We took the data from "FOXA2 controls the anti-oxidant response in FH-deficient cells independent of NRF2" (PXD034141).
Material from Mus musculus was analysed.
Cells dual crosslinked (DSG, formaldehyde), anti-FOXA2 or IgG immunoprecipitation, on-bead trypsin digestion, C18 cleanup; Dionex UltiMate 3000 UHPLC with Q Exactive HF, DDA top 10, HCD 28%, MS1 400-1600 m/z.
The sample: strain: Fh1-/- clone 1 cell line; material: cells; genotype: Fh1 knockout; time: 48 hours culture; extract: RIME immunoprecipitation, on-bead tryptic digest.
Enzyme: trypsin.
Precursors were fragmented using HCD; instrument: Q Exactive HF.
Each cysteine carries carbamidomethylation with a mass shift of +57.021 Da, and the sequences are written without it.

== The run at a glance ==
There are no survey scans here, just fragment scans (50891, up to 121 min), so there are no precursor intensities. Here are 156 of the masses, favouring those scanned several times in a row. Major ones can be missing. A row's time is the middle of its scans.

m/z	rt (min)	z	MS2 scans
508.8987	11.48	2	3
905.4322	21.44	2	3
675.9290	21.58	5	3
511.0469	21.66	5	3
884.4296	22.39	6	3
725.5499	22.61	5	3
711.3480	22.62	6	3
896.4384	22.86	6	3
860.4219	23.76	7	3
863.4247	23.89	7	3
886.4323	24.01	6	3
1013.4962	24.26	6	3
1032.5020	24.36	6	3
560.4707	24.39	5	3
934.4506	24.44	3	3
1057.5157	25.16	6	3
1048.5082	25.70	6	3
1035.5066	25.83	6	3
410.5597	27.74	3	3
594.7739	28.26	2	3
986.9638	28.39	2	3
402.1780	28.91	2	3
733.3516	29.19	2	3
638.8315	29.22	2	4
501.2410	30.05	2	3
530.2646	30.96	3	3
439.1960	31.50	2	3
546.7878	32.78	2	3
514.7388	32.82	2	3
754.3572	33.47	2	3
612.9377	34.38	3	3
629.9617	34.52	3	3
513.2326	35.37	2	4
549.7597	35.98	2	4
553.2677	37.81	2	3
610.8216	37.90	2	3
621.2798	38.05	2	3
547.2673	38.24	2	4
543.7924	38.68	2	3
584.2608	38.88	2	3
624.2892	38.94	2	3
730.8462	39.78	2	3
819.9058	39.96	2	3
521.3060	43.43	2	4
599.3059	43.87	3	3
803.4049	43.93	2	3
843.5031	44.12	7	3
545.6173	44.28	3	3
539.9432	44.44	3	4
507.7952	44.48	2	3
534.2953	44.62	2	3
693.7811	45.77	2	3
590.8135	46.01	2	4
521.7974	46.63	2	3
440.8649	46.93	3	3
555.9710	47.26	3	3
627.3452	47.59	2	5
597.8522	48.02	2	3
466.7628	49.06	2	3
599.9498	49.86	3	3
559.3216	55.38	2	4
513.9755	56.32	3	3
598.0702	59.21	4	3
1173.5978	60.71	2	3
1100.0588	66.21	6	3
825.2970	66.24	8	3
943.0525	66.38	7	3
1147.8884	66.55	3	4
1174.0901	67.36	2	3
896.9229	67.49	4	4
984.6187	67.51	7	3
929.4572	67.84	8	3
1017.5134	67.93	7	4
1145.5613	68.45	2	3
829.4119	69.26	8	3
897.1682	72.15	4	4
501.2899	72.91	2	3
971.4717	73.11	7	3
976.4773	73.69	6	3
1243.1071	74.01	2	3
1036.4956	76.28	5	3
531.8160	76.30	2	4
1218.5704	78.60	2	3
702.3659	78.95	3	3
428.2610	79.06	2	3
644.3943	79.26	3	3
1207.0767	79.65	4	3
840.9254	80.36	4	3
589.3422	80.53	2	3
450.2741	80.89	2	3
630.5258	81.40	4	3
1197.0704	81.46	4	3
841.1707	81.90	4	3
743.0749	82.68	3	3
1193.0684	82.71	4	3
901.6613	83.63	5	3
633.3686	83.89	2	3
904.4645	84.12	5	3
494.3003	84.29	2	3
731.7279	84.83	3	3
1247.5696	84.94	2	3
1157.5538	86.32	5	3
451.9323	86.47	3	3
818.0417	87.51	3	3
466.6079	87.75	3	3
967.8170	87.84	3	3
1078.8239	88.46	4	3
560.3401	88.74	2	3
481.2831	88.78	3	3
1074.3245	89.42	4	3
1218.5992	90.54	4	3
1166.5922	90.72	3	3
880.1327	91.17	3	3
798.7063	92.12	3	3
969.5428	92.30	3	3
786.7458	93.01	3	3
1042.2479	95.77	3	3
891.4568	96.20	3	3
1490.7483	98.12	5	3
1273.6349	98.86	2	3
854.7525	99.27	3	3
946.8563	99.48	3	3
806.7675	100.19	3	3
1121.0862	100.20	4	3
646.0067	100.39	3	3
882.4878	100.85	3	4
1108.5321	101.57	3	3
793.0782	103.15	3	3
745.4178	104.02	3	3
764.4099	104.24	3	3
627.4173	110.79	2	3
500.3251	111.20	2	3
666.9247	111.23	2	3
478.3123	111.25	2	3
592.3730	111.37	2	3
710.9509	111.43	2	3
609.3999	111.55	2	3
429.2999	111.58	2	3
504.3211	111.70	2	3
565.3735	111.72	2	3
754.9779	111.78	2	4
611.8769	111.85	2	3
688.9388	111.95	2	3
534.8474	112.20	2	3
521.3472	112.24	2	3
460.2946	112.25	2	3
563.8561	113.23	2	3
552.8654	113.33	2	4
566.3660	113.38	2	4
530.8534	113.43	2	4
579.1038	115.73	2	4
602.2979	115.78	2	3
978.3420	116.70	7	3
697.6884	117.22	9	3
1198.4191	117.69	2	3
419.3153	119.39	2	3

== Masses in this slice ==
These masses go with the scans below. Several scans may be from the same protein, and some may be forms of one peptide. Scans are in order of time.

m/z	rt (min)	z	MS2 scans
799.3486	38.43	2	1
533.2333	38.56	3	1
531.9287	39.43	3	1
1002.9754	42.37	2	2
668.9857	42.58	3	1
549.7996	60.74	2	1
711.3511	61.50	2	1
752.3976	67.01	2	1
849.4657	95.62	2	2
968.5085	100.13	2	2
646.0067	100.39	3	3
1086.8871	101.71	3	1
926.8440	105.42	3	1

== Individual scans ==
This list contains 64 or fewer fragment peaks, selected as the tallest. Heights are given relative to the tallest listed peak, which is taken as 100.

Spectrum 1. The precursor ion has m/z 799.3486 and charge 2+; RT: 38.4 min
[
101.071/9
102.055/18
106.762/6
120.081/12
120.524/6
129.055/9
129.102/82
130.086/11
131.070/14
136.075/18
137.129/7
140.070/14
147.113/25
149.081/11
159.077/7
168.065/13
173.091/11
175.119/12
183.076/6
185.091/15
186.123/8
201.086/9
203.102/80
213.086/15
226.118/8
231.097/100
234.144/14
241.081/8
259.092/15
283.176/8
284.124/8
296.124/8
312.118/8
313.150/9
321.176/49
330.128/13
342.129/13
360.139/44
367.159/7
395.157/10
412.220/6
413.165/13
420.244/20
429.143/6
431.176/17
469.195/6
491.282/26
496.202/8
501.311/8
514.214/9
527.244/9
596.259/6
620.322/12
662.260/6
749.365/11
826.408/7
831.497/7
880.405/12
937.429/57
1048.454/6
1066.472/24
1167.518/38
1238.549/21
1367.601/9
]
Fragment matches: 147.113 [y1 +K], 234.144 [y2 +S], 321.176 [y3 +S], 420.244 [y4 +V], 491.282 [y5 +A], 620.322 [y6 +E], 749.365 [y7 +E], 880.405 [y8 +M], 937.429 [y9 +G], 1066.472 [y10 +E], 1167.518 [y11 +T], 1238.549 [y12 +A], 1367.601 [y13 +E], 231.097 [b2 +TE], 360.139 [b3 +E], 431.176 [b4 +A], 129.102 [y1-H2O], 130.086 [y1-NH3], 1048.454 [y10-H2O], 213.086 [b2-H2O], 342.129 [b3-H2O], 413.165 [b4-H2O], 514.214 [b5-H2O], 203.102 [a2], 173.091 [AT internal], 183.076 [EA-H2O internal], 201.086 [EA internal], 241.081 [EE-H2O internal], 259.092 [EE internal], 312.118 [EEA-H2O internal], 330.128 [EEA internal], 102.055 [imm. E]
Match: TEEATEGMEEAVSSK, confident
Protein: Nucleolar RNA helicase 2 (Ddx21, Q9JIK5)

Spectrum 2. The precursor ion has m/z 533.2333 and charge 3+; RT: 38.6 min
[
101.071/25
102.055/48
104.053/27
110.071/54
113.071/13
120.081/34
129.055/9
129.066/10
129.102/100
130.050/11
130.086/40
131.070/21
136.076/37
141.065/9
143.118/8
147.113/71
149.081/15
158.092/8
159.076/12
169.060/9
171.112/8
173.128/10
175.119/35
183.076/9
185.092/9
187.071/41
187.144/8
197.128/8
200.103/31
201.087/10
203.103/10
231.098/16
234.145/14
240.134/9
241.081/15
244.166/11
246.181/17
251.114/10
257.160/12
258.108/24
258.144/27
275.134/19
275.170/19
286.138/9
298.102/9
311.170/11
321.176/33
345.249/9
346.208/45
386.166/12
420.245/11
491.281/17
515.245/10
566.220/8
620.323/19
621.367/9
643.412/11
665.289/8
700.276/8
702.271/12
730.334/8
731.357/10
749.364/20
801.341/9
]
Same neutral mass as scan 1, in a different charge state and at about the same time. Shared peaks include scan 1's b2, y1, y2, y3, y4, y5, y6 and y7.
Fragment matches: 147.113 [y1 +K], 234.145 [y2 +S], 321.176 [y3 +S], 420.245 [y4 +V], 491.281 [y5 +A], 620.323 [y6 +E], 749.364 [y7 +E], 231.098 [b2 +TE], 129.102 [y1-H2O], 130.086 [y1-NH3], 731.357 [y7-H2O], 700.276 [b7-H2O], 203.103 [a2], 240.134 [AVS-H2O internal], 258.144 [AVS internal], 102.055 [imm. E], 104.053 [imm. M]
Match: TEEATEGMEEAVSSK, confident
Protein: Nucleolar RNA helicase 2 (Ddx21, Q9JIK5)

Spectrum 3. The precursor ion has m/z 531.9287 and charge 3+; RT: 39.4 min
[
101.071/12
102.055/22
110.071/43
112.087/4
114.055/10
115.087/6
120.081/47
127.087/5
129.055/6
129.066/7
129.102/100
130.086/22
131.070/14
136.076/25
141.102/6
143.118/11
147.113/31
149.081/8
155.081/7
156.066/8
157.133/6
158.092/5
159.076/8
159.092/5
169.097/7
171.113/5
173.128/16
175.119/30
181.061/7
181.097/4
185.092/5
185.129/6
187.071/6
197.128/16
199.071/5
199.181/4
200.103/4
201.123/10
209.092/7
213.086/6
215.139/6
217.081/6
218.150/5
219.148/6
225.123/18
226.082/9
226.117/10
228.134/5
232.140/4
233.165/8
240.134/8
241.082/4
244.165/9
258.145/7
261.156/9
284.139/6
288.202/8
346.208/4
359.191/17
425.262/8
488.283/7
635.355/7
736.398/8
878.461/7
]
Fragment matches: 147.113 [y1 +K], 261.156 [y2 +N], 488.283 [y4 +NL], 635.355 [y5 +F], 736.398 [y6 +T], 129.102 [y1-H2O], 130.086 [y1-NH3], 226.082 [b2-H2O], 102.055 [a1], 120.081 [imm. F]
Match: ENEEEKVTFNLNK, fairly confident
Protein: DNA/RNA-binding protein KIN17 (Kin, Q8K339)

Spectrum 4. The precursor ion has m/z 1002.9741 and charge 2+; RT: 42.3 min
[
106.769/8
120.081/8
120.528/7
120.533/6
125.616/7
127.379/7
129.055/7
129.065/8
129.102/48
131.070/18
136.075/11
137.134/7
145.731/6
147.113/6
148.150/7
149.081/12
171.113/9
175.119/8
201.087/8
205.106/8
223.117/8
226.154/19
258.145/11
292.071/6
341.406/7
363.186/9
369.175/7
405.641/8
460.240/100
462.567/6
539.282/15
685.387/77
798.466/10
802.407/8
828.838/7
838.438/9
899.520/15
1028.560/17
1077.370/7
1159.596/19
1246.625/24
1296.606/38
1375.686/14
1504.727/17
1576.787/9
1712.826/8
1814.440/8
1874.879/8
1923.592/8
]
Fragment matches: 147.113 [y1 +K], 363.186 [y3 +SE], 460.240 [y4 +P], 685.387 [y6 +PK], 798.466 [y7 +L], 899.520 [y8 +T], 1028.560 [y9 +E], 1159.596 [y10 +M], 1246.625 [y11 +S], 1375.686 [y12 +E], 1504.727 [y13 +E], 171.113 [b2 +LG], 258.145 [b3 +S], 129.102 [y1-H2O], 129.065 [GA internal], 201.087 [AE internal], 226.154 [PK internal], 539.282 [PKPSE internal]
Match: LGSDGAEESMETLPKPSEK, confident
Protein: Nucleolar RNA helicase 2 (Ddx21, Q9JIK5)

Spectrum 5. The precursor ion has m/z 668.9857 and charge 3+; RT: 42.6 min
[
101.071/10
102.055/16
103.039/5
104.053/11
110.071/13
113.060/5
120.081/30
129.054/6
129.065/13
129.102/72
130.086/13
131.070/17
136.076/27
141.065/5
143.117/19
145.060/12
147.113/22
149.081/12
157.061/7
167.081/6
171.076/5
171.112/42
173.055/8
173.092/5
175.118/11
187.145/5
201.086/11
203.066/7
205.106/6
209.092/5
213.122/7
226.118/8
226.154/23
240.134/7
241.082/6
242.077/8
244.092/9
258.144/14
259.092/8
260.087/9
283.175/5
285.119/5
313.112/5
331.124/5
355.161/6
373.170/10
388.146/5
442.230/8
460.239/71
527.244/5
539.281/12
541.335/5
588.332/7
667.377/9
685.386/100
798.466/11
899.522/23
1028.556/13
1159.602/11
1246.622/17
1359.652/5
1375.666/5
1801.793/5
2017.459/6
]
Same neutral mass as scan 4, at another charge and at about the same time. Recurring here: that scan's y4, y6, y7, y8, y9, y10, y11 and y12.
Fragment matches: 147.113 [y1 +K], 460.239 [y4 +PSE], 588.332 [y5 +K], 685.386 [y6 +P], 798.466 [y7 +L], 899.522 [y8 +T], 1028.556 [y9 +E], 1159.602 [y10 +M], 1246.622 [y11 +S], 1375.666 [y12 +E], 171.112 [b2 +LG], 258.144 [b3 +S], 373.170 [b4 +D], 129.102 [y1-H2O], 130.086 [y1-NH3], 173.092 [y3-H2O^2+], 442.230 [y4-H2O], 667.377 [y6-H2O], 240.134 [b3-H2O], 355.161 [b4-H2O], 143.117 [a2], 101.071 [GA-CO internal], 129.065 [GA internal], 145.060 [GS internal], 173.055 [DG internal], 201.086 [AE internal], 203.066 [SD internal], 226.154 [PK internal], 241.082 [EE-H2O internal], 242.077 [GSD-H2O internal], 244.092 [DGA internal], 259.092 [EE internal], 260.087 [GSD internal], 331.124 [SDGA internal], 539.281 [PKPSE internal], 102.055 [imm. E], 104.053 [imm. M]
Match: LGSDGAEESMETLPKPSEK, confident
Protein: Nucleolar RNA helicase 2 (Ddx21, Q9JIK5)

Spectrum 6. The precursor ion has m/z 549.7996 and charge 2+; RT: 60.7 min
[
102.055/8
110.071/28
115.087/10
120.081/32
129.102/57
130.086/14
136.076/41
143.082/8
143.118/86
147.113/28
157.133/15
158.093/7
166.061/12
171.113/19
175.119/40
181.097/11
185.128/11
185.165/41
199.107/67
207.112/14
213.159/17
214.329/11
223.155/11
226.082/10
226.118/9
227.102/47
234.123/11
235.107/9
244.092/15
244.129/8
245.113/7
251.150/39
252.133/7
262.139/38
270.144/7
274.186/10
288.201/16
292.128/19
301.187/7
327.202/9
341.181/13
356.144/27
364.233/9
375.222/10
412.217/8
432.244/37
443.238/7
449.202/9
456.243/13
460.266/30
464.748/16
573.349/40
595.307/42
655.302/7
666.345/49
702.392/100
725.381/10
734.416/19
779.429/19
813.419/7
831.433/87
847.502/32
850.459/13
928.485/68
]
Fragment matches: 175.119 [y1 +R], 274.186 [y2 +V], 460.266 [y3 +W], 573.349 [y4 +L], 702.392 [y5 +E], 831.433 [y6 +E], 928.485 [y7 +P], 464.748 [y7^2+], 171.113 [b2 +GL], 158.093 [y1-NH3], 443.238 [y3-NH3], 813.419 [y6-H2O], 143.118 [a2], 356.144 [PEE internal], 655.302 [PEELW internal], 102.055 [imm. E]
Match: GLPEELWVR, confident
Protein: HEAT repeat-containing protein 1 (Heatr1, G3X9B1)

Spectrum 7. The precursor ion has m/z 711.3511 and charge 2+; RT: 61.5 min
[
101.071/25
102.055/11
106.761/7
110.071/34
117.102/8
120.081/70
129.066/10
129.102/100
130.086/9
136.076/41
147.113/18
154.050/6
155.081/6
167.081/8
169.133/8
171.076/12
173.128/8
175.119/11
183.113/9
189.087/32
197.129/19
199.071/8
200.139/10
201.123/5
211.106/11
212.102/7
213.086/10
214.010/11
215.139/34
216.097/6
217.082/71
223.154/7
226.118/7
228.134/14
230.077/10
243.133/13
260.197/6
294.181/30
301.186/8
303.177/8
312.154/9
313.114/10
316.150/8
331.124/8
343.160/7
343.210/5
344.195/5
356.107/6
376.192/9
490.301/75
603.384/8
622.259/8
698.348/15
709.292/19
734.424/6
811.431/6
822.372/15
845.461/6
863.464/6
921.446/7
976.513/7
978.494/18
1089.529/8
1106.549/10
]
Fragment matches: 147.113 [y1 +K], 294.181 [y2 +F], 490.301 [y4 +PV], 603.384 [y5 +L], 734.424 [y6 +M], 863.464 [y7 +E], 978.494 [y8 +D], 1106.549 [y9 +Q], 217.082 [b2 +SE], 316.150 [b3 +V], 129.102 [y1-H2O], 130.086 [y1-NH3], 845.461 [y7-H2O], 1089.529 [y9-NH3], 199.071 [b2-H2O], 189.087 [a2], 343.160 [VQD internal], 344.195 [PVF internal], 101.071 [imm. Q], 102.055 [imm. E], 120.081 [imm. F]
Match: SEVQDEMLPVFK, confident
Protein: HEAT repeat-containing protein 1 (Heatr1, G3X9B1)

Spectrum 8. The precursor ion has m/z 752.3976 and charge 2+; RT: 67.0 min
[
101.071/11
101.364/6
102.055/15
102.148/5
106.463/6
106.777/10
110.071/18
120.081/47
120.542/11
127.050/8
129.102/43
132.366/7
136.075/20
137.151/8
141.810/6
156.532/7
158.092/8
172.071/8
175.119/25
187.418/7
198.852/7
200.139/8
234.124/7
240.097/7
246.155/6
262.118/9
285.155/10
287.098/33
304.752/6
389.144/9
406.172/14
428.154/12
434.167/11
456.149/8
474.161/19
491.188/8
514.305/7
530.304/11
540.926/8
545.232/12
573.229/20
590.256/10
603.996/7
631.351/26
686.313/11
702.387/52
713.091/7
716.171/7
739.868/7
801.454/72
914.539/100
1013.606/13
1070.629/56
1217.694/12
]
Fragment matches: 175.119 [y1 +R], 246.155 [y2 +A], 530.304 [y5 +NVA], 631.351 [y6 +T], 702.387 [y7 +A], 801.454 [y8 +V], 914.539 [y9 +L], 1013.606 [y10 +V], 1070.629 [y11 +G], 1217.694 [y12 +F], 172.071 [b2 +NG], 287.098 [b3 +N[Deamidated]], 434.167 [b4 +F], 491.188 [b5 +G], 590.256 [b6 +V], 158.092 [y1-NH3], 474.161 [b5-NH3], 573.229 [b6-NH3], 686.313 [b7-NH3], 406.172 [a4], 285.155 [NVA internal], 120.081 [imm. F]
Match: NGN[Deamidated]FGVLVATNVAAR, fairly confident or N[Deamidated]GNFGVLVATNVAAR, doubtful
These differ only in where the modification sits.
Protein: Nucleolar RNA helicase 2 (Ddx21, Q9JIK5)

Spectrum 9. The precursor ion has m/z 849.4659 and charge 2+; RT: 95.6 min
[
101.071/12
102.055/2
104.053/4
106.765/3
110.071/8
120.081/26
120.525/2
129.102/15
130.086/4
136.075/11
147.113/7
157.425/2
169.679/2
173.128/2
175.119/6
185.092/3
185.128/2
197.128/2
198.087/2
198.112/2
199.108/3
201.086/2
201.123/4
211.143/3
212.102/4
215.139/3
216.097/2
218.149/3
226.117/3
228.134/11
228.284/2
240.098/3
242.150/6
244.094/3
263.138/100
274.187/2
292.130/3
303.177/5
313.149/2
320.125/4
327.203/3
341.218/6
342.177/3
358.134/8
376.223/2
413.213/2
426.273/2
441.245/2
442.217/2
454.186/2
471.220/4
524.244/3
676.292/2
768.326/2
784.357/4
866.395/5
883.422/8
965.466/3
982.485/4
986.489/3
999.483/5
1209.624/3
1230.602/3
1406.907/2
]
Fragment matches: 263.138 [y2 +PF], 376.223 [y3 +L], 358.134 [b3 +NDQ], 471.220 [b4 +L], 784.357 [b7 +ANQ], 883.422 [b8 +V], 982.485 [b9 +V], 1209.624 [b11 +VQ], 454.186 [b4-NH3], 524.244 [b5-H2O], 866.395 [b8-NH3], 965.466 [b9-NH3], 185.128 [LA internal], 211.143 [LP internal], 216.097 [DQ-CO internal], 228.134 [QV internal], 242.150 [QL internal], 244.094 [DQ internal], 327.203 [QVV internal], 341.218 [VQL internal], 342.177 [NQV internal], 413.213 [ANQV internal], 426.273 [QVVV internal], 441.245 [NQVV internal], 101.071 [imm. Q], 120.081 [imm. F]
Match: NDQLANQVVVQLLPF, confident
Protein: HEAT repeat-containing protein 1 (Heatr1, G3X9B1)

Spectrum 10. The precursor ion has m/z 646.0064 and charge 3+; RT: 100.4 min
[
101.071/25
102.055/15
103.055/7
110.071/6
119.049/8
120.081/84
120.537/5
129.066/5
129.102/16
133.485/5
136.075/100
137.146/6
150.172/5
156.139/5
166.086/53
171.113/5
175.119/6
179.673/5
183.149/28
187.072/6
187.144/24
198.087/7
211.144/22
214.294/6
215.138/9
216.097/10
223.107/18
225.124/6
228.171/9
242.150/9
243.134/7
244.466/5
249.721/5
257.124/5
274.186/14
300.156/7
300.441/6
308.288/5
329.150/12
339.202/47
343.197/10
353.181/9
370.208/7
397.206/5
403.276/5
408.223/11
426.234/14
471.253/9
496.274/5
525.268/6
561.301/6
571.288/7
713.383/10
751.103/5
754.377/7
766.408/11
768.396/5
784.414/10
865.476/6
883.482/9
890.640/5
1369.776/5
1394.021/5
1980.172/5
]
Fragment matches: 166.086 [y1 +F], 329.150 [y2 +Y], 754.377 [y6], 215.138 [b2 +TI], 343.197 [b3 +Q], 471.253 [b4 +Q], 713.383 [b6 +LE], 784.414 [b7 +A], 883.482 [b8 +V], 766.408 [b7-H2O], 865.476 [b8-H2O], 187.144 [a2], 171.113 [AV internal], 183.149 [PL-CO internal], 187.072 [GE internal], 198.087 [QS-H2O internal], 211.144 [PL internal], 216.097 [QS internal], 225.124 [LE-H2O internal], 242.150 [IQ internal], 243.134 [LE internal], 257.124 [QQ internal], 300.156 [EAV internal], 339.202 [PLQ internal], 370.208 [IQQ internal], 397.206 [LGEP internal], 426.234 [PLQS internal], 101.071 [imm. Q], 102.055 [imm. E], 120.081 [imm. F], 136.075 [imm. Y]
Match: TIQQLEAVLGEPLQSYF, confident
Protein: HEAT repeat-containing protein 1 (Heatr1, G3X9B1)

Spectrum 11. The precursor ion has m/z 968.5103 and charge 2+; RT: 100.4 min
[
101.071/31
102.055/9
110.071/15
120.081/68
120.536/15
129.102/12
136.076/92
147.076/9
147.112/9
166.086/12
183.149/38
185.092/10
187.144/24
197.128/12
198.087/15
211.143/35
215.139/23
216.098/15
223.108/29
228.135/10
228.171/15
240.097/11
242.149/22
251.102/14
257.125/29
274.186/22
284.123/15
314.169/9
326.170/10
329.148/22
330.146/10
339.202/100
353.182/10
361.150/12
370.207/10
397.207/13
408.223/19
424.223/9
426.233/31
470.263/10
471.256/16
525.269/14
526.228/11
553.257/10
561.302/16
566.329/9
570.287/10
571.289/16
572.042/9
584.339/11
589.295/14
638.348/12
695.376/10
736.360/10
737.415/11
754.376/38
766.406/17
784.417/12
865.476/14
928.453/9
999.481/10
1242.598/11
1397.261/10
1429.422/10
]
The same neutral mass as scan 10, at another charge and at about the same time. Recurring here: scan 10's b2, b4, b7, y1, y2 and y6.
Fragment matches: 166.086 [y1 +F], 329.148 [y2 +Y], 754.376 [y6], 215.139 [b2 +TI], 471.256 [b4 +QQ], 584.339 [b5 +L], 784.417 [b7 +EA], 526.228 [y4-H2O], 736.360 [y6-H2O], 197.128 [b2-H2O], 326.170 [b3-NH3], 566.329 [b5-H2O], 695.376 [b6-H2O], 766.406 [b7-H2O], 865.476 [b8-H2O], 187.144 [a2], 284.123 [GEP internal], 314.169 [LEA internal], 339.202 [PLQ internal], 370.207 [IQQ internal], 397.207 [LGEP internal], 426.233 [PLQS internal], 589.295 [PLQSY internal], 101.071 [imm. Q], 102.055 [imm. E], 120.081 [imm. F], 136.076 [imm. Y]
Match: TIQQLEAVLGEPLQSYF, fairly confident
Protein: HEAT repeat-containing protein 1 (Heatr1, G3X9B1)

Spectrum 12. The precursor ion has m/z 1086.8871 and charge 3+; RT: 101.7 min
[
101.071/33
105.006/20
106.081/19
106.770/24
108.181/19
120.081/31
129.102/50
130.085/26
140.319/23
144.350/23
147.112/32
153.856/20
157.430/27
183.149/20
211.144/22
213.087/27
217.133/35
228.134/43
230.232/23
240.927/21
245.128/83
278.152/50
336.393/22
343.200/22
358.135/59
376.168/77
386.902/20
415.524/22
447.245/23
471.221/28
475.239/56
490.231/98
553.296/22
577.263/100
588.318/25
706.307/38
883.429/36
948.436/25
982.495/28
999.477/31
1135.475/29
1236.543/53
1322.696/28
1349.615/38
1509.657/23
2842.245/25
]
Compared with scan 9, the neutral mass is about 1560.72 Da heavier. Recurring here: scan 9's b3, b4, b8 and b9.
Fragment matches: 147.112 [y1 +K], 278.152 [y2 +M], 490.231 [y4 +PD], 577.263 [y5 +S], 706.307 [y6 +E], 1135.475 [y10], 1236.543 [y11 +T], 1349.615 [y12 +I], 358.135 [b3 +NDQ], 471.221 [b4 +L], 883.429 [b8], 982.495 [b9 +V], 1322.696 [b12 +VQL], 129.102 [y1-H2O], 130.085 [y1-NH3], 183.149 [LP-CO internal], 211.144 [LP internal], 213.087 [PD internal], 217.133 [PF-CO internal], 228.134 [QV internal], 245.128 [PF internal], 376.168 [PFM internal], 475.239 [PFMV internal], 588.318 [PFMVI internal], 101.071 [imm. Q], 120.081 [imm. F]
Match: NDQLANQVVVQLLPFMVITSNDIESPDMK, fairly confident
Protein: HEAT repeat-containing protein 1 (Heatr1, G3X9B1)

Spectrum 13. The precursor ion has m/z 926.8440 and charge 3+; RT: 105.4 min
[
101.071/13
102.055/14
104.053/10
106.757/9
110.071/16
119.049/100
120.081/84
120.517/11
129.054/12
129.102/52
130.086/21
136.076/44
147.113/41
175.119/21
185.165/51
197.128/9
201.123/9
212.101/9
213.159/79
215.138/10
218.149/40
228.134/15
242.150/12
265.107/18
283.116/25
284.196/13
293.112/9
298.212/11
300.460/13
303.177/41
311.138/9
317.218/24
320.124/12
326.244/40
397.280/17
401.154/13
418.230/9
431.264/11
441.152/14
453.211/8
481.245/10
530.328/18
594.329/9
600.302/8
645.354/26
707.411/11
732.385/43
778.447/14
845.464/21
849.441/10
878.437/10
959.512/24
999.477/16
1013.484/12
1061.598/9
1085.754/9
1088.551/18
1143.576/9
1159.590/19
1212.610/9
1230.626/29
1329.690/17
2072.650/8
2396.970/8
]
Fragment matches: 147.113 [y1 +K], 218.149 [y2 +A], 317.218 [y3 +V], 530.328 [y5 +NV], 645.354 [y6 +D], 732.385 [y7 +S], 845.464 [y8 +L], 959.512 [y9 +N], 1088.551 [y10 +E], 1159.590 [y11 +A], 1230.626 [y12 +A], 1329.690 [y13 +V], 213.159 [b2 +VL], 326.244 [b3 +L], 397.280 [b4 +A], 707.411 [b6 +FY], 778.447 [b7 +A], 129.102 [y1-H2O], 130.086 [y1-NH3], 201.123 [y2-NH3], 1212.610 [y12-H2O], 1061.598 [b10-H2O], 185.165 [a2], 197.128 [TI-H2O internal], 215.138 [TI internal], 228.134 [NL internal], 242.150 [VAA internal], 284.196 [ALV internal], 298.212 [LLA internal], 311.138 [FY internal], 453.211 [AFYA internal], 102.055 [imm. E], 120.081 [imm. F], 136.076 [imm. Y]
Match: VLLAFYASTIVSALVAAENLSDNVVAK, confident
Protein: HEAT repeat-containing protein 1 (Heatr1, G3X9B1)

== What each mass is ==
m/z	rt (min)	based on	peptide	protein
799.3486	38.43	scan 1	TEEATEGMEEAVSSK	Ddx21
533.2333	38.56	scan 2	TEEATEGMEEAVSSK	Ddx21
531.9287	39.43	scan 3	ENEEEKVTFNLNK	Kin
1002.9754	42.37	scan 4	LGSDGAEESMETLPKPSEK	Ddx21
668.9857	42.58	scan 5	LGSDGAEESMETLPKPSEK	Ddx21
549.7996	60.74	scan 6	GLPEELWVR	Heatr1
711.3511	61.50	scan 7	SEVQDEMLPVFK	Heatr1
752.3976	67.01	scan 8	NGN[Deamidated]FGVLVATNVAAR (site uncertain)	Ddx21
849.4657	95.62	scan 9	NDQLANQVVVQLLPF	Heatr1
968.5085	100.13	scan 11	TIQQLEAVLGEPLQSYF	Heatr1
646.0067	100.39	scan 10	TIQQLEAVLGEPLQSYF	Heatr1
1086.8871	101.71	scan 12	NDQLANQVVVQLLPFMVITSNDIESPDMK	Heatr1
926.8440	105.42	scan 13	VLLAFYASTIVSALVAAENLSDNVVAK	Heatr1

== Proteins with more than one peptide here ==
- Scans 1, 2, 4, 5 and 8: 3 peptides of Nucleolar RNA helicase 2 (Ddx21, Q9JIK5). These scans cover residues 11-29, 40-54 and 557-571 of its 851 residues.
- Scans 6, 7, 9, 10, 11, 12 and 13: 6 peptides of HEAT repeat-containing protein 1 (Heatr1, G3X9B1). These scans cover residues 215-241, 592-620, 762-770, 1489-1500 and 2127-2143 of its 2143 residues.